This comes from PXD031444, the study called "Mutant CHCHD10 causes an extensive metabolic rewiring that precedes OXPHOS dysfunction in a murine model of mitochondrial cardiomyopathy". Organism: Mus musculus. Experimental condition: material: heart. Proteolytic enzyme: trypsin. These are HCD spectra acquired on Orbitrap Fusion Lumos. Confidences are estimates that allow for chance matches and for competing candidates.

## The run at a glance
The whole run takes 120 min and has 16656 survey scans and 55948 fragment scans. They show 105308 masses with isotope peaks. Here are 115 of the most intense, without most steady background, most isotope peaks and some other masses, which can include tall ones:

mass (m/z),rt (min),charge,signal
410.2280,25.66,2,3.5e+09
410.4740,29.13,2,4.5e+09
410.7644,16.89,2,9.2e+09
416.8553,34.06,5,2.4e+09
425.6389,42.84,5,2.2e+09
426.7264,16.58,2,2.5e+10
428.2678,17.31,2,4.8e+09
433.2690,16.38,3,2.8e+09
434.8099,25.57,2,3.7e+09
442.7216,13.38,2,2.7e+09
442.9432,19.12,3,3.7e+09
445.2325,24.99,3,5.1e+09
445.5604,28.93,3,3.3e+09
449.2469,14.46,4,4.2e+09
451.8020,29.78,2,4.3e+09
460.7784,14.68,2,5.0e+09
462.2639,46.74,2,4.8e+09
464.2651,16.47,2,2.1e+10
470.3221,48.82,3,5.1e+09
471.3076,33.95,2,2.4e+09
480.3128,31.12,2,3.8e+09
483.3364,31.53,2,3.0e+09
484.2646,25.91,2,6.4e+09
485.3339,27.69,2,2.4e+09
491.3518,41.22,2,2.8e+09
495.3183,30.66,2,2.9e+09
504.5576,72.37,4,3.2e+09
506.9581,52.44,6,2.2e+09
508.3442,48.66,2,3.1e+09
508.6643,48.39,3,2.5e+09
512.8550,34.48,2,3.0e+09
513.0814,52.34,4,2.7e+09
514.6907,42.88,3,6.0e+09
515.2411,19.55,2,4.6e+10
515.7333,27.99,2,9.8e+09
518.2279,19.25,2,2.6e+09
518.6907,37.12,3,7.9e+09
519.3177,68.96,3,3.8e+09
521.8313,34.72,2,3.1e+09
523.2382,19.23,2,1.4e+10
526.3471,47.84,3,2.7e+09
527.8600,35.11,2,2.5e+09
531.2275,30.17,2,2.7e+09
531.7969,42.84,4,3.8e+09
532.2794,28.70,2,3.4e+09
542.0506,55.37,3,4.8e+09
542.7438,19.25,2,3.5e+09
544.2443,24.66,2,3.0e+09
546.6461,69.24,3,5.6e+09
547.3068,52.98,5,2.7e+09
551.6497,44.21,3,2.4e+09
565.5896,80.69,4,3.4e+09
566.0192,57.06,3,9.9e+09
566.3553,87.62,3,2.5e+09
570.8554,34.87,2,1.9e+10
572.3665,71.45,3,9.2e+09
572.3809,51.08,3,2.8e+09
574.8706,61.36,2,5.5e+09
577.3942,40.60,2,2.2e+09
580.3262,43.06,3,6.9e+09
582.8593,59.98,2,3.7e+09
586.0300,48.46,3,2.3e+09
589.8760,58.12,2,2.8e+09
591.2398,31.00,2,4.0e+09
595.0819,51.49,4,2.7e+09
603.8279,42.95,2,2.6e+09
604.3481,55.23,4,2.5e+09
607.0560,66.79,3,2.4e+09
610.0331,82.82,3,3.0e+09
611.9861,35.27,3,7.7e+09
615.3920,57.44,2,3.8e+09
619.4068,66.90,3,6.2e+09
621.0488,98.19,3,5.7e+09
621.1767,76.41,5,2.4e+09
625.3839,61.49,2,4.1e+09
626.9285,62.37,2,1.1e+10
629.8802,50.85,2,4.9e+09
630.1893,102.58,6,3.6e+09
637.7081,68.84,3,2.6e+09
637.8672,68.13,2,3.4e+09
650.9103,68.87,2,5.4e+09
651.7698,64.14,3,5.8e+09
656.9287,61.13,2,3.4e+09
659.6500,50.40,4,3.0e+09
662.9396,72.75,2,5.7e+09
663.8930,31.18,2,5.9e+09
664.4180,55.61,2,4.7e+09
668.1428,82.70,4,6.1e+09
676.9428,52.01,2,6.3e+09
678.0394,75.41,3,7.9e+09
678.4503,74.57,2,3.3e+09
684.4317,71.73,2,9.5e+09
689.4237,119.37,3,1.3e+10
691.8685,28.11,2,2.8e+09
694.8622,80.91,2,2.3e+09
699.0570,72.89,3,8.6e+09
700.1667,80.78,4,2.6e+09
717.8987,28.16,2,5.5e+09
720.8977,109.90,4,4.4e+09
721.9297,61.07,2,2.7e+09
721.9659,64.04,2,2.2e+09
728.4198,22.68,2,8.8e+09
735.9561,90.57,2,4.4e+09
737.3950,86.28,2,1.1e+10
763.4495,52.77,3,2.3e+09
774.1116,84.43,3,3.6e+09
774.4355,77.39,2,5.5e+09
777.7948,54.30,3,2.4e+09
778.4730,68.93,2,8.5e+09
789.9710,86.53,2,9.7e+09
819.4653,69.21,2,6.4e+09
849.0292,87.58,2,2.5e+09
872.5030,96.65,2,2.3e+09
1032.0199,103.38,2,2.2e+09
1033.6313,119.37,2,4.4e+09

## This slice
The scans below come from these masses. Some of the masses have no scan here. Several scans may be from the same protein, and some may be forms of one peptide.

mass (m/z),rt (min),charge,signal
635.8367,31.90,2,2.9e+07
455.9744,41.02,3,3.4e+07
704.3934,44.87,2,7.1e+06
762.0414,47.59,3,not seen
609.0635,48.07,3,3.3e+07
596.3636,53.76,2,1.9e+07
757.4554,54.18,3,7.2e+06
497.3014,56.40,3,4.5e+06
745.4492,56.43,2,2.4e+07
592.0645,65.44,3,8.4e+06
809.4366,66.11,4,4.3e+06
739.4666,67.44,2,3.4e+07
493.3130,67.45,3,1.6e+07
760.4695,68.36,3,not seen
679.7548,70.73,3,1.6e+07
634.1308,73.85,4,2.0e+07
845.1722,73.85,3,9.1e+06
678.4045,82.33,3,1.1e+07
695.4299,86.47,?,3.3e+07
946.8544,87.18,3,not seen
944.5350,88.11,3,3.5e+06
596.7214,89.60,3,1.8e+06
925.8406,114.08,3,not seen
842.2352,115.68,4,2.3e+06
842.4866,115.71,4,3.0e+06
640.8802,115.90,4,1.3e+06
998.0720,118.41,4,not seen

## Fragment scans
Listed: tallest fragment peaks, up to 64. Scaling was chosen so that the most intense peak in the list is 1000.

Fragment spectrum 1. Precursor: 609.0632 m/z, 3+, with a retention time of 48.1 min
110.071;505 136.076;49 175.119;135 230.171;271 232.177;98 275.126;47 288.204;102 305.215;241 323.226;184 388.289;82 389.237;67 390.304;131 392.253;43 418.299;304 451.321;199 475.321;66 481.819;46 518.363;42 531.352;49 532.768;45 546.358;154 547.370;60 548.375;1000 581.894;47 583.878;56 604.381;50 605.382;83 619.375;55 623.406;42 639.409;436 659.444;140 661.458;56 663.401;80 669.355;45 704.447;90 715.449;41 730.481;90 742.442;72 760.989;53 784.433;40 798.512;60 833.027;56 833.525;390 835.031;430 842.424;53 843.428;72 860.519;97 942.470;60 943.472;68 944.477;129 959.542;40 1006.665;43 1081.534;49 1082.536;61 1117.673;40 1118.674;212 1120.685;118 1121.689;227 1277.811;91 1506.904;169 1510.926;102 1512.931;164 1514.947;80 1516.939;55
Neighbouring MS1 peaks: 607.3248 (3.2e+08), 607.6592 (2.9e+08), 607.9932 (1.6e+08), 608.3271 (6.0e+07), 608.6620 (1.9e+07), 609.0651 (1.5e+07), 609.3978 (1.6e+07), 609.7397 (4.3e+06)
Assignments:
m/z 451.321: y1 +K[TMTpro]
m/z 548.375: y2 +P
m/z 663.401: y3 +D
m/z 583.878: y5^2 +AK[TMTpro]
m/z 704.447: y8^2 +GAI
m/z 418.299: b1 +[TMTpro]-L
m/z 475.321: b2 +G
m/z 546.358: b3 +A
m/z 659.444: b4 +I
m/z 730.481: b5 +A
m/z 581.894: b6^2 +K[TMTpro]
m/z 1277.811: b7 +D
m/z 639.409: b7^2
m/z 531.352: y2-NH3
m/z 390.304: a1
m/z 518.363: a3
m/z 619.375: int. AK[TMTpro]D
m/z 305.215: cleaved tag
Best candidate: [TMTpro]-LGAIAK[TMTpro]DPK[TMTpro] - 99%
Source protein: Collagen alpha-2(VI) chain (Col6a2, Q02788)

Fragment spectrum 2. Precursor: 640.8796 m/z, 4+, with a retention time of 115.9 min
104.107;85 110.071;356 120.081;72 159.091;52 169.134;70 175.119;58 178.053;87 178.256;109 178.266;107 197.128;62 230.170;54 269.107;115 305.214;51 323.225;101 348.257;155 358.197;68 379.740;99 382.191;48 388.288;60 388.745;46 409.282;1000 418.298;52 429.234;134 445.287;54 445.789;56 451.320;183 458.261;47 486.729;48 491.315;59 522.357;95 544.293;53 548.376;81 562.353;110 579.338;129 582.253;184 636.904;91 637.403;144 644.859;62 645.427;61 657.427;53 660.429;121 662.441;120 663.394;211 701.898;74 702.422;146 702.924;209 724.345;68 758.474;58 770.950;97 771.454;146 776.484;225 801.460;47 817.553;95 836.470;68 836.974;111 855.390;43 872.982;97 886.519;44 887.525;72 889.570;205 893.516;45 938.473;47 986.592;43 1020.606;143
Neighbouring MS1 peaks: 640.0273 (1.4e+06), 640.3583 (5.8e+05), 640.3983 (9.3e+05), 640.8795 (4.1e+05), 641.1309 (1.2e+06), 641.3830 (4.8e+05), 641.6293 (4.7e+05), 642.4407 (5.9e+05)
Assignments:
m/z 175.119: y1 +R
m/z 817.553: y4 +PLK[TMTpro]
m/z 409.282: y4^2
m/z 636.904: y8^2
m/z 702.422: y9^2 +M
m/z 770.950: y10^2 +H
m/z 836.470: y11^2 +M
m/z 491.315: b2 +[TMTpro]-SV
m/z 562.353: b3 +A
m/z 663.394: b4 +T
m/z 776.484: b5 +L
m/z 889.570: b6 +L
m/z 1020.606: b7 +M
m/z 579.338: b8^2 +H
m/z 644.859: b9^2 +M
m/z 758.474: b5-H2O
m/z 269.107: int. MH
m/z 382.191: int. LMH
m/z 110.071: imm. H
m/z 305.214: cleaved tag
m/z 702.924: y9^2+i
m/z 771.454: y10^2+i
m/z 836.974: y11^2+i
Best candidate: [TMTpro]-SVATLLMHMLQVDPLK[TMTpro]R - 99%
Source protein: 5'-AMP-activated protein kinase catalytic subunit alpha-2 (Prkaa2, Q8BRK8)

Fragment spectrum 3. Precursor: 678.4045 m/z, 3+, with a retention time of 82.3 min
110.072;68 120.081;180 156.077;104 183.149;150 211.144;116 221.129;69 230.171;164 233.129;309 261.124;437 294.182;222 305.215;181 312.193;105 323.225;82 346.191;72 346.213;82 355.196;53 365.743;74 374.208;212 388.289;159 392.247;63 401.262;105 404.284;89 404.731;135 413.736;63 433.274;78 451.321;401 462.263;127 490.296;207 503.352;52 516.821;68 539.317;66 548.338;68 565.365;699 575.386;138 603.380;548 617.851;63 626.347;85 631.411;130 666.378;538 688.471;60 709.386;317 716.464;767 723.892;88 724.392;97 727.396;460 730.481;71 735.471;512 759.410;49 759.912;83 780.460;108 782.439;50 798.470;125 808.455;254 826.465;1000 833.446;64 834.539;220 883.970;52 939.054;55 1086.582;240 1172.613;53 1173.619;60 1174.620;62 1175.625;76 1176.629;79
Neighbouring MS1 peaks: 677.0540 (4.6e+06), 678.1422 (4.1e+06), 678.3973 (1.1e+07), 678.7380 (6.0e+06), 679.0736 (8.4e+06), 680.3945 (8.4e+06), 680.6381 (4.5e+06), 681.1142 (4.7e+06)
Assignments:
m/z 451.321: y1 +K[TMTpro]
m/z 565.365: y2 +N
m/z 735.471: y4 +GI
m/z 834.539: y5 +V
m/z 392.247: b1 +[TMTpro]-S
m/z 539.317: b2 +F
m/z 626.347: b3 +S
m/z 727.396: b4 +T
m/z 826.465: b5 +V
m/z 1086.582: b7 +PY
m/z 548.338: y2-NH3
m/z 709.386: b4-H2O
m/z 808.455: b5-H2O
m/z 798.470: a5
m/z 374.208: int. PYI
m/z 120.081: imm. F
m/z 305.215: cleaved tag
Best candidate: [TMTpro]-SFSTVPYIVGINK[TMTpro] - 99%
Source protein: Carboxylesterase 1D (Ces1d, Q8VCT4)

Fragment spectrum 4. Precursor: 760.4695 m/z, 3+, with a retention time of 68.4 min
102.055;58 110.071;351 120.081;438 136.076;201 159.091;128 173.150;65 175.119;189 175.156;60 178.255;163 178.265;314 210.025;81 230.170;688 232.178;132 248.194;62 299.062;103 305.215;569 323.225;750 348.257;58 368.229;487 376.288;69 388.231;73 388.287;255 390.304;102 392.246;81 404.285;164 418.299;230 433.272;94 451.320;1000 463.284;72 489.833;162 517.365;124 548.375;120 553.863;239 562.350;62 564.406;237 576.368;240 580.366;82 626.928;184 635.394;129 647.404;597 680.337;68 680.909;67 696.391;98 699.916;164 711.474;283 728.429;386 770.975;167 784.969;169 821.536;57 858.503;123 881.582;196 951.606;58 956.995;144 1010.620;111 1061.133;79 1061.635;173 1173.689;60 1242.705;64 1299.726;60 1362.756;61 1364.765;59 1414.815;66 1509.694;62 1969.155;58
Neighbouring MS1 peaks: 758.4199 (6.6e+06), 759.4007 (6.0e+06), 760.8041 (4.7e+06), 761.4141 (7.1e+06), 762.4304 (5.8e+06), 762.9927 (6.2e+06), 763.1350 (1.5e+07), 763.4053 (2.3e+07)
Assignments:
m/z 451.320: y1 +K[TMTpro]
m/z 564.406: y2 +I
m/z 711.474: y3 +F
m/z 881.582: y5 +GI
m/z 1010.620: y6 +E
m/z 1173.689: y7 +Y
m/z 1414.815: y9 +LQ
m/z 433.272: b1 +[TMTpro]-Q
m/z 489.833: b3^2 +K[TMTpro]L
m/z 553.863: b4^2 +Q
m/z 635.394: b5^2 +Y
m/z 699.916: b6^2 +E
m/z 728.429: b7^2 +G
m/z 784.969: b8^2 +I
m/z 858.503: b9^2 +F
m/z 102.055: imm. E
m/z 120.081: imm. F
m/z 136.076: imm. Y
m/z 305.215: cleaved tag
Best candidate: [TMTpro]-QK[TMTpro]LQYEGIFIK[TMTpro] - 99%
Source protein: Splicing factor 3A subunit 1 (Sf3a1, Q8K4Z5)

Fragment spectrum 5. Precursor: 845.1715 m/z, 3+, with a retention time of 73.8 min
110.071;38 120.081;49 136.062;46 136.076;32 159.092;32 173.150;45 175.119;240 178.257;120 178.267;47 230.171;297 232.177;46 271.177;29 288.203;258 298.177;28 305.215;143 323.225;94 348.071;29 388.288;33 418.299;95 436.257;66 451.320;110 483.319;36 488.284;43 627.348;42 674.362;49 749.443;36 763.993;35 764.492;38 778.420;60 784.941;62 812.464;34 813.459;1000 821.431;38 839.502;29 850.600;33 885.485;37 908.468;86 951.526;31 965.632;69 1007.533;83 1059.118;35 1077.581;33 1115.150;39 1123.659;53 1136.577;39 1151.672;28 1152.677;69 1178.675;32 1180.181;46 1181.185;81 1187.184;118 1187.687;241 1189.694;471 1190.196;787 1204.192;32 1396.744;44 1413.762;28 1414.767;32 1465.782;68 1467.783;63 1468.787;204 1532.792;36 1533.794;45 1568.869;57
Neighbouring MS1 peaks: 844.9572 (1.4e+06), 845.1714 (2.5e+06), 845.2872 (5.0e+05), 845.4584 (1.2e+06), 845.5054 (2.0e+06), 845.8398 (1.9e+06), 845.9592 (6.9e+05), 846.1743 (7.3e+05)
Assignments:
m/z 175.119: y1 +R
m/z 288.203: y2 +L
m/z 488.284: y4 +AE
m/z 674.362: y5 +W
m/z 821.431: y6 +F
m/z 908.468: y7 +S
m/z 1007.533: y8 +V
m/z 1136.577: y9 +E
m/z 1568.869: y10 +K[TMTpro]
m/z 784.941: y10^2
m/z 418.299: b1 +[TMTpro]-L
m/z 850.600: b2 +K[TMTpro]
m/z 965.632: b3 +D
m/z 483.319: b3^2
m/z 763.993: b5^2 +K[TMTpro]E
m/z 1123.659: b11^2
m/z 271.177: y2-NH3
m/z 1115.150: b11-NH3^2
m/z 839.502: prec-NH3^3
m/z 120.081: imm. F
m/z 159.092: imm. W
m/z 305.215: cleaved tag
m/z 764.492: b5^2+i
Best candidate: [TMTpro]-LK[TMTpro]DK[TMTpro]EVSFWAELR - 99%
Source protein: Carboxylesterase 1D (Ces1d, Q8VCT4)

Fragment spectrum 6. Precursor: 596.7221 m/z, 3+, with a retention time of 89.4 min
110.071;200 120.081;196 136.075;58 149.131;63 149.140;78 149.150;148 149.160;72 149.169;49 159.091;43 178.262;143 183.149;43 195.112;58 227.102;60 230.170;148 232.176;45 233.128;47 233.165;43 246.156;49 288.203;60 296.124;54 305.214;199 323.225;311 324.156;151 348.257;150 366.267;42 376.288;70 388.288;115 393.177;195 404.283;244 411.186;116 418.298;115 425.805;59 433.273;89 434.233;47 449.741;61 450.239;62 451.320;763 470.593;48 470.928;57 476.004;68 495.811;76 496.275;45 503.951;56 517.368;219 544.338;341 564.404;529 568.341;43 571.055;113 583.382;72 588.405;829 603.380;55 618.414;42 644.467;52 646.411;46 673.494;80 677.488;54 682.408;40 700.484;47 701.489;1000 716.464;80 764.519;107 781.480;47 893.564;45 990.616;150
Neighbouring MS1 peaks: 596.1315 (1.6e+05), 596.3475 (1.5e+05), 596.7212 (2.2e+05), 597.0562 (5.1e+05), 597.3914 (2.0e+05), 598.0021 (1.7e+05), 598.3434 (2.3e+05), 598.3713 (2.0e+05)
Assignments:
m/z 451.320: y1 +K[TMTpro]
m/z 564.404: y2 +I
m/z 677.488: y3 +L
m/z 764.519: y4 +S
m/z 893.564: y5 +E
m/z 990.616: y6 +P
m/z 495.811: y6^2
m/z 544.338: y7^2 +P
m/z 404.283: b1 +[TMTpro]-V
m/z 517.368: b2 +L
m/z 588.405: b3 +A
m/z 701.489: b4 +L
m/z 376.288: a1
m/z 673.494: a4
m/z 195.112: int. PP
m/z 227.102: int. PE
m/z 324.156: int. PPE
m/z 411.186: int. PPES
m/z 305.214: cleaved tag
Best candidate: [TMTpro]-VLALPPESLIK[TMTpro] - 99%
Source protein: Probable arginine--tRNA ligase, mitochondrial (Rars2, Q3U186)

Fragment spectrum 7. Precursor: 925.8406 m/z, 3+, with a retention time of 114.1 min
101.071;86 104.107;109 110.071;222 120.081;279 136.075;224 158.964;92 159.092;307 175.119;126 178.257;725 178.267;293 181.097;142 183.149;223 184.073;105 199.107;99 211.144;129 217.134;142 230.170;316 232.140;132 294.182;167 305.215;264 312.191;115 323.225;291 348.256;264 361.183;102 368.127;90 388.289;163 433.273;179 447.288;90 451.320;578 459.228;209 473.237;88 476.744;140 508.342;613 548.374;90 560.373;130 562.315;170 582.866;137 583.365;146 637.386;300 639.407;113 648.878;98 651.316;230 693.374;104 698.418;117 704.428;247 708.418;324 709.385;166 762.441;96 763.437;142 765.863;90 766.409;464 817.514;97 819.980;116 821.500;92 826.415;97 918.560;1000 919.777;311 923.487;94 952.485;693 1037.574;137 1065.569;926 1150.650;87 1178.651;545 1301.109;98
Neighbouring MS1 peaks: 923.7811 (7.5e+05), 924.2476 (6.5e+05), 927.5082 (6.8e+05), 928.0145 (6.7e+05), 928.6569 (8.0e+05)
Assignments:
m/z 451.320: y1 +K[TMTpro]
m/z 508.342: y2 +G
m/z 637.386: y3 +E
m/z 708.418: y4 +A
m/z 821.500: y5 +L
m/z 918.560: y6 +P
m/z 433.273: b1 +[TMTpro]-Q
m/z 562.315: b2 +E
m/z 709.385: b3 +F
m/z 766.409: b4 +G
m/z 952.485: b5 +W
m/z 1065.569: b6 +I
m/z 1178.651: b7 +I
m/z 1037.574: a6
m/z 181.097: int. PT-H2O
m/z 183.149: int. IP-CO
m/z 199.107: int. PT
m/z 211.144: int. IP
m/z 294.182: int. IPT-H2O
m/z 312.191: int. IPT
m/z 368.127: int. M[Oxidation]GY
m/z 459.228: int. PTLM[Oxidation]
m/z 101.071: imm. Q
m/z 120.081: imm. F
m/z 136.075: imm. Y
m/z 159.092: imm. W
m/z 305.215: cleaved tag
Best candidate: [TMTpro]-QEFGWIIPTLM[Oxidation]GYPLAEGK[TMTpro] selected as M+1 - 90%; alternatively [TMTpro]-QEFGWIIP[Oxidation]TLMGYPLAEGK[TMTpro] selected as M+1 - 5%
These differ only in where the modification sits.
Source protein: Carboxylesterase 1D (Ces1d, Q8VCT4)

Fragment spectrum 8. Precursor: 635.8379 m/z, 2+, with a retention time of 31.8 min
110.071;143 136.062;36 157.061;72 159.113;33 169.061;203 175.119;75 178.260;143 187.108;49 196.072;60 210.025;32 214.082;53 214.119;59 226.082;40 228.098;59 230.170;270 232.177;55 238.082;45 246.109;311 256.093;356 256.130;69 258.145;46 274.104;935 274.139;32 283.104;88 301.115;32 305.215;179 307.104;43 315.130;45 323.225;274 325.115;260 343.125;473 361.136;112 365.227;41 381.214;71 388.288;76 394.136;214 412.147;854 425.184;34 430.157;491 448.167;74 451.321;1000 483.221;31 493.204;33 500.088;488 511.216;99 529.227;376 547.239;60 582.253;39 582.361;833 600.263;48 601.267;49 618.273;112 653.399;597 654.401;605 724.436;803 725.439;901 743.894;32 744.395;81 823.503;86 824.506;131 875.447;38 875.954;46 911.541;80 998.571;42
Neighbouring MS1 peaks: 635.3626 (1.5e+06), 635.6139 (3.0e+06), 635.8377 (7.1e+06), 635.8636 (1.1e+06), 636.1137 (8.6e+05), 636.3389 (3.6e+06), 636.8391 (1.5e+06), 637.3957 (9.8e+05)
Assignments:
m/z 451.321: y1 +K[TMTpro]
m/z 582.361: y2 +M
m/z 653.399: y3 +A
m/z 724.436: y4 +A
m/z 823.503: y5 +V
m/z 274.104: b3 +[Acetyl]-SGS
m/z 361.136: b4 +S
m/z 448.167: b5 +S
m/z 547.239: b6 +V
m/z 618.273: b7 +A
m/z 169.061: b2-H2O
m/z 256.093: b3-H2O
m/z 343.125: b4-H2O
m/z 430.157: b5-H2O
m/z 529.227: b6-H2O
m/z 600.263: b7-H2O
m/z 246.109: a3
m/z 159.113: int. SV-CO
m/z 187.108: int. SV
m/z 256.130: int. SSV-H2O
m/z 258.145: int. SVA
m/z 274.139: int. SSV
m/z 305.215: cleaved tag
Best candidate: [Acetyl]-SGSSSVAAMK[TMTpro] - 99%
Source protein: Guanine nucleotide-binding protein G(I)/G(S)/G(O) subunit gamma-5 (Gng5, Q80SZ7)

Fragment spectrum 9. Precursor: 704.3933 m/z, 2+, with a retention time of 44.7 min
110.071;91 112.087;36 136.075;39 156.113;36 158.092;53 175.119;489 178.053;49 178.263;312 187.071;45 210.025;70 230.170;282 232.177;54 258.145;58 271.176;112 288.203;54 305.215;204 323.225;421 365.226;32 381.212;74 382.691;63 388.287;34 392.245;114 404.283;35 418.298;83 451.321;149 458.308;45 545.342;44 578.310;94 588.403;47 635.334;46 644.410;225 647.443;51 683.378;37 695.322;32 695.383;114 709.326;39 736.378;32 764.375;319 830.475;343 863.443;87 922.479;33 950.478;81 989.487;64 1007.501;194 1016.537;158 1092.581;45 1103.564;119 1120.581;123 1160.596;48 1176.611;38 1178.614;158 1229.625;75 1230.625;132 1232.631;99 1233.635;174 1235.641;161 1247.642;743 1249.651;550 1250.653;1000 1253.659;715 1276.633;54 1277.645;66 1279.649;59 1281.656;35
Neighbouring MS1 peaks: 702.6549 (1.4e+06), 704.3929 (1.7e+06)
Assignments:
m/z 175.119: y1 +R
m/z 288.203: y2 +L
m/z 458.308: y4 +GL
m/z 545.342: y5 +S
m/z 644.410: y6 +V
m/z 830.475: y8 +GE
m/z 1016.537: y10 +GE
m/z 392.245: b1 +[TMTpro]-S
m/z 578.310: b3 +GE
m/z 635.334: b4 +G
m/z 764.375: b5 +E
m/z 863.443: b6 +V
m/z 950.478: b7 +S
m/z 1007.501: b8 +G
m/z 1120.581: b9 +L
m/z 158.092: y1-NH3
m/z 271.176: y2-NH3
m/z 989.487: b8-H2O
m/z 736.378: a5
m/z 922.479: a7
m/z 1092.581: a9
m/z 695.383: prec-H2O^2
m/z 258.145: int. SGL
m/z 112.087: imm. R-NH3
m/z 305.215: cleaved tag
Best candidate: [TMTpro]-SGEGEVSGLLR - 99%
Source protein: Transcription intermediary factor 1-beta (Trim28, Q62318)

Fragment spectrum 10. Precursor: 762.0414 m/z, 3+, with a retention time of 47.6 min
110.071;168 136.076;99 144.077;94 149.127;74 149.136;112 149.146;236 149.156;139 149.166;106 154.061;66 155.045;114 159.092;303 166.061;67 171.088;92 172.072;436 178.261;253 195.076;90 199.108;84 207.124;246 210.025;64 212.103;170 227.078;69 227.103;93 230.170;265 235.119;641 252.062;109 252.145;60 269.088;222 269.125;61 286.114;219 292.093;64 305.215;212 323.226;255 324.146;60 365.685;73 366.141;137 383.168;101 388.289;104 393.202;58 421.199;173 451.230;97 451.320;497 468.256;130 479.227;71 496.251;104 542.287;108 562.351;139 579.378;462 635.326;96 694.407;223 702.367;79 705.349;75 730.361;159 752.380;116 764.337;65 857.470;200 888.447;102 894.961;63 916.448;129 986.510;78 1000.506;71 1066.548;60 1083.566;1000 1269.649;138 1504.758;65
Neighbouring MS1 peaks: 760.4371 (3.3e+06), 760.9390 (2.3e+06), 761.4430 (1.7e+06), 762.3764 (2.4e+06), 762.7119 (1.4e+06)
Assignments:
m/z 451.320: y1 +K[TMTpro]
m/z 579.378: y2 +Q
m/z 694.407: y3 +D
m/z 857.470: y4 +Y
m/z 986.510: y5 +E
m/z 1083.566: y6 +P
m/z 542.287: y6^2
m/z 1269.649: y7 +W
m/z 635.326: y7^2
m/z 752.380: y9^2 +PH
m/z 172.072: b2 +NG
m/z 286.114: b3 +N
m/z 383.168: b4 +P
m/z 562.351: y2-NH3
m/z 1066.548: y6-NH3
m/z 154.061: b2-H2O
m/z 155.045: b2-NH3
m/z 269.088: b3-NH3
m/z 366.141: b4-NH3
m/z 764.337: b9-NH3
m/z 144.077: a2
m/z 199.108: int. PE-CO
m/z 207.124: int. PH-CO
m/z 212.103: int. NP
m/z 227.103: int. PE
m/z 235.119: int. PH
m/z 269.125: int. GNP
m/z 324.146: int. HW
m/z 421.199: int. PHW
m/z 496.251: int. PNGGGL
m/z 110.071: imm. H
m/z 136.076: imm. Y
m/z 159.092: imm. W
m/z 305.215: cleaved tag
Best candidate: NGNPNGGGLPHWPEYDQK[TMTpro] - 99%
Source protein: Carboxylesterase 1D (Ces1d, Q8VCT4)

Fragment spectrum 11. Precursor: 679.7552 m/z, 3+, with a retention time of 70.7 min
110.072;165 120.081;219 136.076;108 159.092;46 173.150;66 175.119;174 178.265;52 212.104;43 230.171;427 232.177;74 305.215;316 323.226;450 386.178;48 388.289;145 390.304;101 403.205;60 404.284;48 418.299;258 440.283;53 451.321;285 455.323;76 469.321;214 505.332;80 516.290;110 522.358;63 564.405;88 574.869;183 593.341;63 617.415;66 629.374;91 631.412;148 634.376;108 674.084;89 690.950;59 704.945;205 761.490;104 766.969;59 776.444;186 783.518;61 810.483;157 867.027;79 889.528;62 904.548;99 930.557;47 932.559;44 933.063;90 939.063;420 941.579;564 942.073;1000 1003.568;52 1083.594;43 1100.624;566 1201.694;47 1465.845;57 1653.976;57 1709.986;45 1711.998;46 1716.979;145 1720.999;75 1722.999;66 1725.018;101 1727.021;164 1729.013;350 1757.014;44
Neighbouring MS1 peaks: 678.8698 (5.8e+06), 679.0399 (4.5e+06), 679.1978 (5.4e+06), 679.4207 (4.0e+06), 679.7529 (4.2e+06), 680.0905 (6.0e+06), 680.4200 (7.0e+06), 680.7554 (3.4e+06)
Assignments:
m/z 175.119: y1 +R
m/z 403.205: y3 +NN
m/z 516.290: y4 +L
m/z 629.374: y5 +I
m/z 776.444: y6 +F
m/z 889.528: y7 +I
m/z 1003.568: y8 +N
m/z 1100.624: y9 +P
m/z 766.969: y10^2 +K[TMTpro]
m/z 810.483: y11^2 +S
m/z 418.299: b1 +[TMTpro]-L
m/z 505.332: b2 +S
m/z 469.321: b3^2 +K[TMTpro]
m/z 574.869: b5^2 +PN
m/z 631.412: b6^2 +I
m/z 704.945: b7^2 +F
m/z 761.490: b8^2 +I
m/z 386.178: y3-NH3
m/z 1083.594: y9-NH3
m/z 390.304: a1
m/z 674.084: prec-NH3^3
m/z 120.081: imm. F
m/z 305.215: cleaved tag
Best candidate: [TMTpro]-LSK[TMTpro]PNIFILNNR - 99%
Source protein: Mitofusin-1 (Mfn1, Q811U4)

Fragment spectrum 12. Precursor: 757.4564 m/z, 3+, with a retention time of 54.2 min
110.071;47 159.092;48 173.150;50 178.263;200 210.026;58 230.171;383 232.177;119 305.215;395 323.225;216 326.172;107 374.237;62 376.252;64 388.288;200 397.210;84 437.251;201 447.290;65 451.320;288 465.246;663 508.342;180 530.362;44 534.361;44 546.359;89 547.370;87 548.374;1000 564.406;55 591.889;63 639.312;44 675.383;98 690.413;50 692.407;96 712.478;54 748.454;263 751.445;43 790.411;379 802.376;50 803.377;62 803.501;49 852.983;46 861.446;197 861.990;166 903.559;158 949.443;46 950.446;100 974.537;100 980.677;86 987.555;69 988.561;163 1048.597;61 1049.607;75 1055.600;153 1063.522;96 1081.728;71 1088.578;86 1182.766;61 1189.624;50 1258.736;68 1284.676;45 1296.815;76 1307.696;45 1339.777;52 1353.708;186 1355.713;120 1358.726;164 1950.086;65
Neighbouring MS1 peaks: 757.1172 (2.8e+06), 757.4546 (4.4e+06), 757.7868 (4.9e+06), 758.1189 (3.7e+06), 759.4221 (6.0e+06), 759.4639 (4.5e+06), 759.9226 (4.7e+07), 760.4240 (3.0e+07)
Assignments:
m/z 451.320: y1 +K[TMTpro]
m/z 548.374: y2 +P
m/z 980.677: y3 +K[TMTpro]
m/z 1081.728: y4 +T
m/z 1182.766: y5 +T
m/z 591.889: y5^2
m/z 1296.815: y6 +N
m/z 903.559: y11^2
m/z 465.246: b1 +[TMTpro]-C[Carbamidomethyl]
m/z 675.383: b3 +PL
m/z 790.411: b4 +D
m/z 861.446: b5 +A
m/z 974.537: b6 +L
m/z 1088.578: b7 +N
m/z 1189.624: b8 +T
m/z 861.990: b10^2 +TK[TMTpro]
m/z 530.362: y2-H2O
m/z 852.983: b10-H2O^2
m/z 437.251: a1
m/z 751.445: prec-H2O^3
m/z 326.172: int. PLD
m/z 397.210: int. PLDA
m/z 534.361: int. TK[TMTpro]
m/z 305.215: cleaved tag
Best candidate: [TMTpro]-C[Carbamidomethyl]PLDALNTTK[TMTpro]PK[TMTpro] - 90%
Source protein: 5'-AMP-activated protein kinase catalytic subunit alpha-2 (Prkaa2, Q8BRK8)
Likely co-fragmented peptide: [TMTpro]-C[Carbamidomethyl]SSYFLK[TMTpro] (2+), giving y2 564.406, b3 639.312, b4 802.376, b5 949.443, y6 1048.597

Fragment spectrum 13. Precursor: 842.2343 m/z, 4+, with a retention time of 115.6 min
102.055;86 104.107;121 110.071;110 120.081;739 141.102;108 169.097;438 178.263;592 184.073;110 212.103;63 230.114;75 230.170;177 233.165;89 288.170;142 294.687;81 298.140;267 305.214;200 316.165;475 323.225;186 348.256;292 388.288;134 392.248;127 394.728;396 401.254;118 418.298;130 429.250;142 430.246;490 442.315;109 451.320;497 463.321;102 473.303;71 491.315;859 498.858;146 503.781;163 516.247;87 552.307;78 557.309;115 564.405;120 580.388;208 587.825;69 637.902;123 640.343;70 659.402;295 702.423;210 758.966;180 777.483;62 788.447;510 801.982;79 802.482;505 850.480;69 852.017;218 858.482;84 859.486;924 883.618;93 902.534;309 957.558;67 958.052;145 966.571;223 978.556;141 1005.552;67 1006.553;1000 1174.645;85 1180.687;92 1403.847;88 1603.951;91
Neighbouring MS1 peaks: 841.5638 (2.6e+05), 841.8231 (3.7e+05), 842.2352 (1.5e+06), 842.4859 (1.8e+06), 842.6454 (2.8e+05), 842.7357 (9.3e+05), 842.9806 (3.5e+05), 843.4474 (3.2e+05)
Assignments:
m/z 451.320: y1 +K[TMTpro]
m/z 883.618: y2 +K[TMTpro]
m/z 442.315: y2^2
m/z 498.858: y3^2 +L
m/z 580.388: y4^2 +Y
m/z 637.902: y5^2 +D
m/z 1403.847: y6 +E
m/z 702.423: y6^2
m/z 758.966: y7^2 +L
m/z 1603.951: y8 +S
m/z 802.482: y8^2
m/z 852.017: y9^2 +V
m/z 902.534: y10^2 +T
m/z 966.571: y11^2 +Q
m/z 1180.687: y15^2
m/z 392.248: b1 +[TMTpro]-S
m/z 491.315: b2 +V
m/z 659.402: b4 +PA
m/z 788.447: b5 +E
m/z 859.486: b6 +A
m/z 1006.553: b7 +F
m/z 1174.645: b9 +PA
m/z 957.558: y11-H2O^2
m/z 958.052: y11-NH3^2
m/z 473.303: b2-H2O
m/z 463.321: a2
m/z 978.556: a7
m/z 141.102: int. PA-CO
m/z 169.097: int. PA
m/z 212.103: int. QT-H2O
m/z 230.114: int. QT
m/z 298.140: int. PAE
m/z 316.165: int. AFP
m/z 429.250: int. PAFL
m/z 516.247: int. PAEAF
m/z 557.309: int. PAFLQ
m/z 102.055: imm. E
m/z 120.081: imm. F
m/z 305.214: cleaved tag
Best candidate: [TMTpro]-SVPAEAFPAFLQTVSLEDYLK[TMTpro]K[TMTpro] - 99%
Source protein: NADH dehydrogenase (ubiquinone) complex I, assembly factor 6 (Ndufaf6, A2AIL4)

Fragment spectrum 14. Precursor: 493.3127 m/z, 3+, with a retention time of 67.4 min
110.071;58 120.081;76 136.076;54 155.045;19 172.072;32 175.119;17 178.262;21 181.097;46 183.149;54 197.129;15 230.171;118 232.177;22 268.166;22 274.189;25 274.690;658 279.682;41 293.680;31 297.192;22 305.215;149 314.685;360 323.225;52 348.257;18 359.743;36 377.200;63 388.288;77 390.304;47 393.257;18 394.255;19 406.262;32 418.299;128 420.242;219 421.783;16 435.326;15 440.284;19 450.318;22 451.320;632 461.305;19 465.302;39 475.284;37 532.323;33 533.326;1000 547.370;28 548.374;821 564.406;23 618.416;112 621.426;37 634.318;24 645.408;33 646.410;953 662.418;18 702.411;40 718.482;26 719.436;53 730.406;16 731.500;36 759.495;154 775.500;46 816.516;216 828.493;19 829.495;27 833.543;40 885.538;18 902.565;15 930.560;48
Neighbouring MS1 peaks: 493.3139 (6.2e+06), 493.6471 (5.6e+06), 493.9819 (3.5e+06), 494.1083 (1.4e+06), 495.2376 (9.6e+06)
Assignments:
m/z 451.320: y1 +K[TMTpro]
m/z 548.374: y2 +P
m/z 274.690: y2^2
m/z 662.418: y3 +N
m/z 719.436: y4 +G
m/z 418.299: b1 +[TMTpro]-L
m/z 533.326: b2 +D
m/z 646.410: b3 +L
m/z 759.495: b4 +L
m/z 816.516: b5 +G
m/z 930.560: b6 +N
m/z 702.411: y4-NH3
m/z 390.304: a1
m/z 618.416: a3
m/z 731.500: a4
m/z 902.565: a6
m/z 172.072: int. GN
m/z 305.215: cleaved tag
Best candidate: [TMTpro]-LDLLGNPK[TMTpro] - 99%
Source protein: Carboxylesterase 1D (Ces1d, Q8VCT4)

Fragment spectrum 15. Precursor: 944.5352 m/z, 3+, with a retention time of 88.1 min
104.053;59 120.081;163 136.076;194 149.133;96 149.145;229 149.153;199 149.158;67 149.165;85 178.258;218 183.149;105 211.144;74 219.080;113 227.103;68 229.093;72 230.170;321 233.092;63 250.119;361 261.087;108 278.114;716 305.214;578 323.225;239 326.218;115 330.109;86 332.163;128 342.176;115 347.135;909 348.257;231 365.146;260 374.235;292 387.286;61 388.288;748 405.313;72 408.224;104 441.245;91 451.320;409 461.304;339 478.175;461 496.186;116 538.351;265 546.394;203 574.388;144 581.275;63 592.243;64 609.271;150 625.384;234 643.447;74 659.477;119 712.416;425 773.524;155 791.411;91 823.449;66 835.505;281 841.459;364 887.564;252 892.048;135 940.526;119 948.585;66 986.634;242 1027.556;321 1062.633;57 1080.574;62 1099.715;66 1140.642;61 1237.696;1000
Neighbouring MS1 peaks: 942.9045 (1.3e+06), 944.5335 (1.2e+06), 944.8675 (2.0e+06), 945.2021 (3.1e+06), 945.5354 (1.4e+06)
Assignments:
m/z 451.320: y1 +K[TMTpro]
m/z 538.351: y2 +S
m/z 625.384: y3 +S
m/z 712.416: y4 +S
m/z 841.459: y5 +E
m/z 940.526: y6 +V
m/z 1027.556: y7 +S
m/z 1140.642: y8 +I
m/z 1237.696: y9 +P
m/z 835.505: y10^2 +K[TMTpro]
m/z 892.048: y11^2 +L
m/z 948.585: y12^2 +L
m/z 1062.633: y14^2 +NN
m/z 278.114: b2 +NY
m/z 365.146: b3 +S
m/z 496.186: b4 +M
m/z 609.271: b5 +I
m/z 823.449: y5-H2O
m/z 261.087: b2-NH3
m/z 347.135: b3-H2O
m/z 478.175: b4-H2O
m/z 592.243: b5-NH3
m/z 250.119: a2
m/z 581.275: a5
m/z 183.149: int. PI-CO
m/z 211.144: int. PI
m/z 219.080: int. SM
m/z 229.093: int. NN
m/z 332.163: int. SMI
m/z 342.176: int. NNL
m/z 441.245: int. IVNN
m/z 546.394: int. LK[TMTpro]
m/z 643.447: int. LK[TMTpro]P
m/z 659.477: int. LLK[TMTpro]
m/z 773.524: int. NLLK[TMTpro]
m/z 104.053: imm. M
m/z 136.076: imm. Y
m/z 305.214: cleaved tag
Best candidate: NYSMIVNNLLK[TMTpro]PISVESSSK[TMTpro] - 99%
Source protein: Calcyclin-binding protein (Cacybp, Q9CXW3)

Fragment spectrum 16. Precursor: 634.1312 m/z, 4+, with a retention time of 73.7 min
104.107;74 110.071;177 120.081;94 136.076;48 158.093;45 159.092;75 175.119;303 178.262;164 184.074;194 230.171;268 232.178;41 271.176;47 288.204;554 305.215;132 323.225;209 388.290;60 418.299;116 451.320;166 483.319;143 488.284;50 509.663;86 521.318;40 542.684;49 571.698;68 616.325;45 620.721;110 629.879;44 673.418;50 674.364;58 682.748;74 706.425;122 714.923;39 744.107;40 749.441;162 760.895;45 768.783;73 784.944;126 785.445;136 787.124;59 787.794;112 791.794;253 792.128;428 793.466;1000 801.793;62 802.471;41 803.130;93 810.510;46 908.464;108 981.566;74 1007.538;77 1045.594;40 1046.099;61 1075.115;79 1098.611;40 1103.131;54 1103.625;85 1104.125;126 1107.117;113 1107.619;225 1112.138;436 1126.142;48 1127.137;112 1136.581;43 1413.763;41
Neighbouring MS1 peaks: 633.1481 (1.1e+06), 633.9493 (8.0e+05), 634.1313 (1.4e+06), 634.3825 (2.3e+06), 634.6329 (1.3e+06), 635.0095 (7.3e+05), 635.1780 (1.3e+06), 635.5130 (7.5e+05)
The same neutral mass as scan 5, in a different charge state and at about the same time. Recurring here: scan 5's y1, y2, y4, y5, y7, y8, y9 and y10^2.
Assignments:
m/z 175.119: y1 +R
m/z 288.204: y2 +L
m/z 488.284: y4 +AE
m/z 674.364: y5 +W
m/z 908.464: y7 +SF
m/z 1007.538: y8 +V
m/z 1136.581: y9 +E
m/z 784.944: y10^2 +K[TMTpro]
m/z 418.299: b1 +[TMTpro]-L
m/z 483.319: b3^2 +K[TMTpro]D
m/z 509.663: b5^3 +K[TMTpro]E
m/z 542.684: b6^3 +V
m/z 571.698: b7^3 +S
m/z 620.721: b8^3 +F
m/z 682.748: b9^3 +W
m/z 706.425: b10^3 +A
m/z 749.441: b11^3 +E
m/z 158.093: y1-NH3
m/z 271.176: y2-NH3
m/z 629.879: prec-NH3^4
m/z 120.081: imm. F
m/z 159.092: imm. W
m/z 305.215: cleaved tag
m/z 785.445: y10^2+i
Best candidate: [TMTpro]-LK[TMTpro]DK[TMTpro]EVSFWAELR - 99%
Source protein: Carboxylesterase 1D (Ces1d, Q8VCT4)

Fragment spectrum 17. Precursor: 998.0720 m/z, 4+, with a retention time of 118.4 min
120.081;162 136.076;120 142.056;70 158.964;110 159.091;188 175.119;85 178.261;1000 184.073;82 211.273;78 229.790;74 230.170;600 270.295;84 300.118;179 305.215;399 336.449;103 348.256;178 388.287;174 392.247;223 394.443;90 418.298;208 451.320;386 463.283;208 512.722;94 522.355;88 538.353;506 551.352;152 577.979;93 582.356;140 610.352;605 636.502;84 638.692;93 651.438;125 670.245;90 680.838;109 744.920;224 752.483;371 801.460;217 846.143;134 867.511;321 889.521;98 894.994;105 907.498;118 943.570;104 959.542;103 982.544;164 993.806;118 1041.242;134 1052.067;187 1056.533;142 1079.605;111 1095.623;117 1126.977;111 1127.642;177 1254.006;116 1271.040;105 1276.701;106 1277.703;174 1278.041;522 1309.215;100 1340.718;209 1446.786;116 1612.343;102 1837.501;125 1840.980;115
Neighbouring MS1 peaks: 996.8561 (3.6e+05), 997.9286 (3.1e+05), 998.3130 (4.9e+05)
Assignments:
m/z 451.320: y1 +K[TMTpro]
m/z 538.353: y2 +S
m/z 651.438: y3 +I
m/z 752.483: y4 +T
m/z 867.511: y5 +D
m/z 982.544: y6 +D
m/z 1095.623: y7 +I
m/z 1340.718: y10 +GST
m/z 943.570: y12^2 +K[TMTpro]I
m/z 1126.977: y23^3
m/z 392.247: b1 +[TMTpro]-S
m/z 463.283: b2 +A
m/z 610.352: b3 +F
m/z 1056.533: b7
m/z 744.920: b8^2 +K[TMTpro]
m/z 801.460: b9^2 +L
m/z 1052.067: b14^2
m/z 1041.242: b21^3
m/z 582.356: a3
m/z 120.081: imm. F
m/z 305.215: cleaved tag
Best candidate: [TMTpro]-SAFPFSDK[TMTpro]LGELSDK[TMTpro]IGSTIDDTISK[TMTpro] selected as M+1 - 90%
Source protein: Clathrin interactor 1 (Clint1, Q99KN9)

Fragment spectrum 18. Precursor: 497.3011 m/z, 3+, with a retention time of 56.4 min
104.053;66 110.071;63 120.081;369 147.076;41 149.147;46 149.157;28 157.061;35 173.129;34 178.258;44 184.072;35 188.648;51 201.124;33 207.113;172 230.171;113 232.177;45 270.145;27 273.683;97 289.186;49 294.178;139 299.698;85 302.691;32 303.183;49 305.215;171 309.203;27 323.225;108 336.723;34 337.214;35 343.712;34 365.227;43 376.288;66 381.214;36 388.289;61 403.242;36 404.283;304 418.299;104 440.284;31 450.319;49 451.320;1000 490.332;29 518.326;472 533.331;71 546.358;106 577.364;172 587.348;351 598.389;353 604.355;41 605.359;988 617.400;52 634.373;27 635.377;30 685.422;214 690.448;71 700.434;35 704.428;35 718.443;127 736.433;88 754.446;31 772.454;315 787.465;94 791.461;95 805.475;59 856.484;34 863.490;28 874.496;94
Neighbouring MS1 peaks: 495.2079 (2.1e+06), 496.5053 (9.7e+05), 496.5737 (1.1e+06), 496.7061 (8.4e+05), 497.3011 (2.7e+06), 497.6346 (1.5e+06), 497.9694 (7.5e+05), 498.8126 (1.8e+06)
Assignments:
m/z 451.320: y1 +K[TMTpro]
m/z 598.389: y2 +F
m/z 299.698: y2^2
m/z 685.422: y3 +S
m/z 772.454: y4 +S
m/z 404.283: b1 +[TMTpro]-V
m/z 518.326: b2 +N
m/z 605.359: b3 +S
m/z 718.443: b4 +L
m/z 805.475: b5 +S
m/z 754.446: y4-H2O
m/z 587.348: b3-H2O
m/z 700.434: b4-H2O
m/z 787.465: b5-H2O
m/z 874.496: b6-H2O
m/z 376.288: a1
m/z 490.332: a2
m/z 577.364: a3
m/z 690.448: a4
m/z 173.129: int. SL-CO
m/z 201.124: int. SL
m/z 120.081: imm. F
m/z 305.215: cleaved tag
Best candidate: [TMTpro]-VNSLSSFK[TMTpro] - 99%
Source protein: Collagen alpha-2(VI) chain (Col6a2, Q02788)

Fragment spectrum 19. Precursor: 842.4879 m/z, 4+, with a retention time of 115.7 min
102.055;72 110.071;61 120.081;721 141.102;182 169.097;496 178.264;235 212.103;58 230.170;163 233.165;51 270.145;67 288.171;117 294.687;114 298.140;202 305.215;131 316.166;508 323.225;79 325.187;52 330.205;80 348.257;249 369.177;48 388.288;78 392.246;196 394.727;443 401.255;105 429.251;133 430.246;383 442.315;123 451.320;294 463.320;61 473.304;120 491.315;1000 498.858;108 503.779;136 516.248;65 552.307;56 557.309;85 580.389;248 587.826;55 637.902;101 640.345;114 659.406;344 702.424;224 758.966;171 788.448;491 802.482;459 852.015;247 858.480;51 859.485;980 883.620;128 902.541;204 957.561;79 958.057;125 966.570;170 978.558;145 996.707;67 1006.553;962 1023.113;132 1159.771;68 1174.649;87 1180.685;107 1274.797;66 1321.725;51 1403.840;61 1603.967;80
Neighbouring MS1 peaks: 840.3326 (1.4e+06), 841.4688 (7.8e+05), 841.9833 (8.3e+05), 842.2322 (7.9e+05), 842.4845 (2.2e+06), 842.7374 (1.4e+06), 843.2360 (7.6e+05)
Assignments:
m/z 451.320: y1 +K[TMTpro]
m/z 883.620: y2 +K[TMTpro]
m/z 442.315: y2^2
m/z 996.707: y3 +L
m/z 498.858: y3^2
m/z 1159.771: y4 +Y
m/z 580.389: y4^2
m/z 1274.797: y5 +D
m/z 637.902: y5^2
m/z 1403.840: y6 +E
m/z 702.424: y6^2
m/z 758.966: y7^2 +L
m/z 1603.967: y8 +S
m/z 802.482: y8^2
m/z 852.015: y9^2 +V
m/z 902.541: y10^2 +T
m/z 966.570: y11^2 +Q
m/z 1023.113: y12^2 +L
m/z 1180.685: y15^2 +PAF
m/z 392.246: b1 +[TMTpro]-S
m/z 491.315: b2 +V
m/z 659.406: b4 +PA
m/z 788.448: b5 +E
m/z 859.485: b6 +A
m/z 1006.553: b7 +F
m/z 1174.649: b9 +PA
m/z 957.561: y11-H2O^2
m/z 958.057: y11-NH3^2
m/z 473.304: b2-H2O
m/z 463.320: a2
m/z 978.558: a7
m/z 141.102: int. PA-CO
m/z 169.097: int. PA
m/z 298.140: int. PAE
m/z 316.166: int. AFP
m/z 369.177: int. PAEA
m/z 429.251: int. PAFL
m/z 516.248: int. PAEAF
m/z 557.309: int. PAFLQ
m/z 102.055: imm. E
m/z 120.081: imm. F
m/z 305.215: cleaved tag
Best candidate: [TMTpro]-SVPAEAFPAFLQTVSLEDYLK[TMTpro]K[TMTpro] selected as M+1 - 99%
Source protein: NADH dehydrogenase (ubiquinone) complex I, assembly factor 6 (Ndufaf6, A2AIL4)

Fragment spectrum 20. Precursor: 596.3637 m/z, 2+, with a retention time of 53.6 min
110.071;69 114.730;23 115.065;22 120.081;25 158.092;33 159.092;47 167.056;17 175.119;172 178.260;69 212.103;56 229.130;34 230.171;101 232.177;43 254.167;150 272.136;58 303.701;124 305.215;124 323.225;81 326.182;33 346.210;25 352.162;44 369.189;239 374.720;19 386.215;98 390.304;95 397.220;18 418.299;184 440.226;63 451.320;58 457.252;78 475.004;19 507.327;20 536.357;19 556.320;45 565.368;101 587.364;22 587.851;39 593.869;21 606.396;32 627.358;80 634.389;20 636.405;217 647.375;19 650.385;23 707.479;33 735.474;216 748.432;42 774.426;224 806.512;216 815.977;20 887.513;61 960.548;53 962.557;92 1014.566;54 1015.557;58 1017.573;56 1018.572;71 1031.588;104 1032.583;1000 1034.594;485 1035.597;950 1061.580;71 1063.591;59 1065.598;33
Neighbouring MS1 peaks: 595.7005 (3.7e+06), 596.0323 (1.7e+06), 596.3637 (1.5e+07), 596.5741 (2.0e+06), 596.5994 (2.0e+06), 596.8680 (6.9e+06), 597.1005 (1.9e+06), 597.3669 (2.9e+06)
Assignments:
m/z 175.119: y1 +R
m/z 386.215: y3 +PN
m/z 457.252: y4 +A
m/z 229.130: y4^2
m/z 556.320: y5 +V
m/z 627.358: y6 +A
m/z 774.426: y7 +F
m/z 418.299: b1 +[TMTpro]-L
m/z 565.368: b2 +F
m/z 636.405: b3 +A
m/z 735.474: b4 +V
m/z 806.512: b5 +A
m/z 158.092: y1-NH3
m/z 272.136: y2-NH3
m/z 369.189: y3-NH3
m/z 440.226: y4-NH3
m/z 390.304: a1
m/z 707.479: a4
m/z 587.851: prec-NH3^2
m/z 120.081: imm. F
m/z 305.215: cleaved tag
Best candidate: [TMTpro]-LFAVAPNR - 99%
Source protein: Collagen alpha-2(VI) chain (Col6a2, Q02788)

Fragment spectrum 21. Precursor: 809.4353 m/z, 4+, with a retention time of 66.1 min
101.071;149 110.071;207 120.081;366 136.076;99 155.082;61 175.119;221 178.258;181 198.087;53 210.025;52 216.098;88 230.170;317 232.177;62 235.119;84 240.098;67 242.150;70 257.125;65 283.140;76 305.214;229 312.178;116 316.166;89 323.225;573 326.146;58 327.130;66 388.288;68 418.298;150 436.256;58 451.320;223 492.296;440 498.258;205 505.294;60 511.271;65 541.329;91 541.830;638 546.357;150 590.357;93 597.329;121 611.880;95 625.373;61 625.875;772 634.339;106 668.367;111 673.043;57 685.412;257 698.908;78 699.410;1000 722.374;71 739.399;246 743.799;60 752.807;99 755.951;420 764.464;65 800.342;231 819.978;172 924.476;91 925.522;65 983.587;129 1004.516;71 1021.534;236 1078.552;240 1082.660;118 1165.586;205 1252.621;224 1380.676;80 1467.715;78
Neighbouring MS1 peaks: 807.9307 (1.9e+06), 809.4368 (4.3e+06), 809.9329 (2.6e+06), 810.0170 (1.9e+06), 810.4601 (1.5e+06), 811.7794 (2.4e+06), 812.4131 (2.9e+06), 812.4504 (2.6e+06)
Assignments:
m/z 175.119: y1 +R
m/z 312.178: y2 +H
m/z 498.258: y3 +W
m/z 597.329: y4 +V
m/z 668.367: y5 +A
m/z 739.399: y6 +A
m/z 924.476: y8 +GQ
m/z 1021.534: y9 +P
m/z 511.271: y9^2
m/z 1078.552: y10 +G
m/z 1165.586: y11 +S
m/z 1252.621: y12 +S
m/z 1380.676: y13 +Q
m/z 1467.715: y14 +S
m/z 436.256: b1 +[TMTpro]-M
m/z 983.587: b3 +K[TMTpro]D
m/z 492.296: b3^2
m/z 1082.660: b4 +V
m/z 541.830: b4^2
m/z 590.357: b5^2 +P
m/z 625.875: b6^2 +A
m/z 699.410: b7^2 +F
m/z 755.951: b8^2 +L
m/z 819.978: b9^2 +Q
m/z 722.374: y6-NH3
m/z 1004.516: y9-NH3
m/z 155.082: int. GP
m/z 198.087: int. QS-H2O
m/z 216.098: int. QS
m/z 242.150: int. LQ
m/z 257.125: int. QQ
m/z 283.140: int. PGQ
m/z 316.166: int. PAF
m/z 101.071: imm. Q
m/z 110.071: imm. H
m/z 120.081: imm. F
m/z 305.214: cleaved tag
Best candidate: [TMTpro]-MK[TMTpro]DVPAFLQQSQSSGPGQAAVWHR selected as M+1 - 98%
Source protein: 26S proteasome non-ATPase regulatory subunit 13 (Psmd13, Q9WVJ2)

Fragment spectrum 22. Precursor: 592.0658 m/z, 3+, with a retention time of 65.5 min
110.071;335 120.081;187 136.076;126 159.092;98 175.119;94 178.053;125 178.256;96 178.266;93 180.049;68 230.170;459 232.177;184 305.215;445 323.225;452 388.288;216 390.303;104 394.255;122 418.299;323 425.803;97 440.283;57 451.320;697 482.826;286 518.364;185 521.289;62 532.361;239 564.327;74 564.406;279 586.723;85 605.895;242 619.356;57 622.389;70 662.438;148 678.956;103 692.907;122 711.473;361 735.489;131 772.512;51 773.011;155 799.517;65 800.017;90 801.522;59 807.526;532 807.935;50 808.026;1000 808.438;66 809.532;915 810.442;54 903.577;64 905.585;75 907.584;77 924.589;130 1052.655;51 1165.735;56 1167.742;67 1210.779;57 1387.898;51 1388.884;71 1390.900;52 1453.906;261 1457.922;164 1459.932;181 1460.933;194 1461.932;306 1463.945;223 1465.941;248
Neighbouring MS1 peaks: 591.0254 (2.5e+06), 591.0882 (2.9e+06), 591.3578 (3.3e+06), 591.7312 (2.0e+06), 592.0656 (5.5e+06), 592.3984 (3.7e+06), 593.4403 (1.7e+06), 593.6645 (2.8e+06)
Assignments:
m/z 451.320: y1 +K[TMTpro]
m/z 564.406: y2 +L
m/z 711.473: y3 +F
m/z 924.589: y5 +NV
m/z 418.299: b1 +[TMTpro]-L
m/z 425.803: b2^2 +K[TMTpro]
m/z 482.826: b3^2 +N
m/z 532.361: b4^2 +V
m/z 1210.779: b5 +F
m/z 605.895: b5^2
m/z 662.438: b6^2 +L
m/z 390.303: a1
m/z 120.081: imm. F
m/z 305.215: cleaved tag
Best candidate: [TMTpro]-LK[TMTpro]NVFLK[TMTpro] - 99%
Source protein: Electron transfer flavoprotein regulatory factor 1 (Etfrf1, Q91V16)

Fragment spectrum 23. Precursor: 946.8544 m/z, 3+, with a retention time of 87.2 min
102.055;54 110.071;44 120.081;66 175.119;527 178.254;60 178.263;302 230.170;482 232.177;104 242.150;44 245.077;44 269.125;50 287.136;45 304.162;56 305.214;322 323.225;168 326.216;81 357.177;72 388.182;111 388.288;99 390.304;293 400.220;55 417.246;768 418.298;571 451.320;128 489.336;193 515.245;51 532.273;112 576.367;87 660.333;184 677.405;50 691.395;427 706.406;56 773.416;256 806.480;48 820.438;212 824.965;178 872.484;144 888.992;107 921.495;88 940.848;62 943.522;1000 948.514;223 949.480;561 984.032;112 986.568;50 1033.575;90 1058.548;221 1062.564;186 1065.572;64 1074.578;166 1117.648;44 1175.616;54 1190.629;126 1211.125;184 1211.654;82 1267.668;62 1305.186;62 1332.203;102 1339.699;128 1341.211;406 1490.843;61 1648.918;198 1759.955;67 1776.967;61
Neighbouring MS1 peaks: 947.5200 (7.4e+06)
Assignments:
m/z 175.119: y1 +R
m/z 304.162: y2 +E
m/z 417.246: y3 +L
m/z 532.273: y4 +D
m/z 660.333: y5 +Q
m/z 773.416: y6 +I
m/z 872.484: y7 +V
m/z 943.522: y8 +A
m/z 1058.548: y9 +D
m/z 1490.843: y10 +K[TMTpro]
m/z 1648.918: y12 +GT
m/z 824.965: y12^2
m/z 1776.967: y13 +Q
m/z 888.992: y13^2
m/z 1074.578: y16^2 +EEI
m/z 1175.616: y18^2 +SD
m/z 1211.125: y19^2 +A
m/z 418.298: b1 +[TMTpro]-I
m/z 489.336: b2 +A
m/z 576.367: b3 +S
m/z 691.395: b4 +D
m/z 820.438: b5 +E
m/z 949.480: b6 +E
m/z 1062.564: b7 +I
m/z 1190.629: b8 +Q
m/z 948.514: b12^2
m/z 984.032: b13^2 +A
m/z 1033.575: b14^2 +V
m/z 1211.654: b17^2 +IQD
m/z 287.136: y2-NH3
m/z 400.220: y3-NH3
m/z 515.245: y4-NH3
m/z 1759.955: y13-NH3
m/z 1065.572: y16-H2O^2
m/z 390.304: a1
m/z 940.848: prec-H2O^3
m/z 242.150: int. IQ
m/z 245.077: int. DE
m/z 357.177: int. IQD
m/z 706.406: int. GTK[TMTpro]D
m/z 102.055: imm. E
m/z 305.214: cleaved tag
Best candidate: [TMTpro]-IASDEEIQGTK[TMTpro]DAVIQDLER - 99%
Source protein: Palladin (Palld, Q9ET54)

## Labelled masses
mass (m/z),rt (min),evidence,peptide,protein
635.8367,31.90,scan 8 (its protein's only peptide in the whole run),[Acetyl]-SGSSSVAAMK[TMTpro],Gng5 (rests on one peptide)
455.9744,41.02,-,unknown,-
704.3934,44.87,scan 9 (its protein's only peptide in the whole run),[TMTpro]-SGEGEVSGLLR,Trim28 (rests on one peptide)
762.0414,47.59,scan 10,NGNPNGGGLPHWPEYDQK[TMTpro],Ces1d
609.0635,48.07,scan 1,[TMTpro]-LGAIAK[TMTpro]DPK[TMTpro],Col6a2
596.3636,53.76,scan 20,[TMTpro]-LFAVAPNR,Col6a2
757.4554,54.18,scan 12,[TMTpro]-C[Carbamidomethyl]PLDALNTTK[TMTpro]PK[TMTpro],Prkaa2
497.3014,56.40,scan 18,[TMTpro]-VNSLSSFK[TMTpro],Col6a2
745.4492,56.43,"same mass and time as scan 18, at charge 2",[TMTpro]-VNSLSSFK[TMTpro],Col6a2
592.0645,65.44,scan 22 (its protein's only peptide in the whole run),[TMTpro]-LK[TMTpro]NVFLK[TMTpro],Etfrf1 (rests on one peptide)
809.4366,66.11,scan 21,[TMTpro]-MK[TMTpro]DVPAFLQQSQSSGPGQAAVWHR selected as M+1,Psmd13
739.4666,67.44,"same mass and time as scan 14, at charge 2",[TMTpro]-LDLLGNPK[TMTpro],Ces1d
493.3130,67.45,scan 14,[TMTpro]-LDLLGNPK[TMTpro],Ces1d
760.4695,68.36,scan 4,[TMTpro]-QK[TMTpro]LQYEGIFIK[TMTpro],Sf3a1
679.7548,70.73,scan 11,[TMTpro]-LSK[TMTpro]PNIFILNNR,Mfn1
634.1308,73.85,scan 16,[TMTpro]-LK[TMTpro]DK[TMTpro]EVSFWAELR,Ces1d
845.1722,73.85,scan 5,[TMTpro]-LK[TMTpro]DK[TMTpro]EVSFWAELR,Ces1d
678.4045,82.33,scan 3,[TMTpro]-SFSTVPYIVGINK[TMTpro],Ces1d
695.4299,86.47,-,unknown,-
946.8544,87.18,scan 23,[TMTpro]-IASDEEIQGTK[TMTpro]DAVIQDLER,Palld
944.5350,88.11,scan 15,NYSMIVNNLLK[TMTpro]PISVESSSK[TMTpro],Cacybp
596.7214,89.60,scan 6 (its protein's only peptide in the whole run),[TMTpro]-VLALPPESLIK[TMTpro],Rars2 (rests on one peptide)
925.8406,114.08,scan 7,[TMTpro]-QEFGWIIPTLM[Oxidation]GYPLAEGK[TMTpro] selected as M+1 (site uncertain),Ces1d
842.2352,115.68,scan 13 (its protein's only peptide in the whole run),[TMTpro]-SVPAEAFPAFLQTVSLEDYLK[TMTpro]K[TMTpro],Ndufaf6 (rests on one peptide)
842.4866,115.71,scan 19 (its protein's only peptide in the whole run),[TMTpro]-SVPAEAFPAFLQTVSLEDYLK[TMTpro]K[TMTpro] selected as M+1,Ndufaf6 (rests on one peptide)
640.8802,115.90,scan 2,[TMTpro]-SVATLLMHMLQVDPLK[TMTpro]R,Prkaa2
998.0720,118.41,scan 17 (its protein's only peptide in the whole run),[TMTpro]-SAFPFSDK[TMTpro]LGELSDK[TMTpro]IGSTIDDTISK[TMTpro] selected as M+1,Clint1 (rests on one peptide)

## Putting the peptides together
- Scans 1, 18 and 20: 3 peptides of Collagen alpha-2(VI) chain (Col6a2, Q02788). These scans cover residues 202-209, 660-668 and 696-703 of its 1034 residues.
- Scans 2 and 12: 2 peptides of 5'-AMP-activated protein kinase catalytic subunit alpha-2 (Prkaa2, Q8BRK8). These scans cover residues 240-256 and 382-393 of its 552 residues.
- Scans 3, 5, 7, 10, 14 and 16: 5 peptides of Carboxylesterase 1D (Ces1d, Q8VCT4). These scans cover residues 305-312, 339-370, 504-521 and 537-549 of its 565 residues.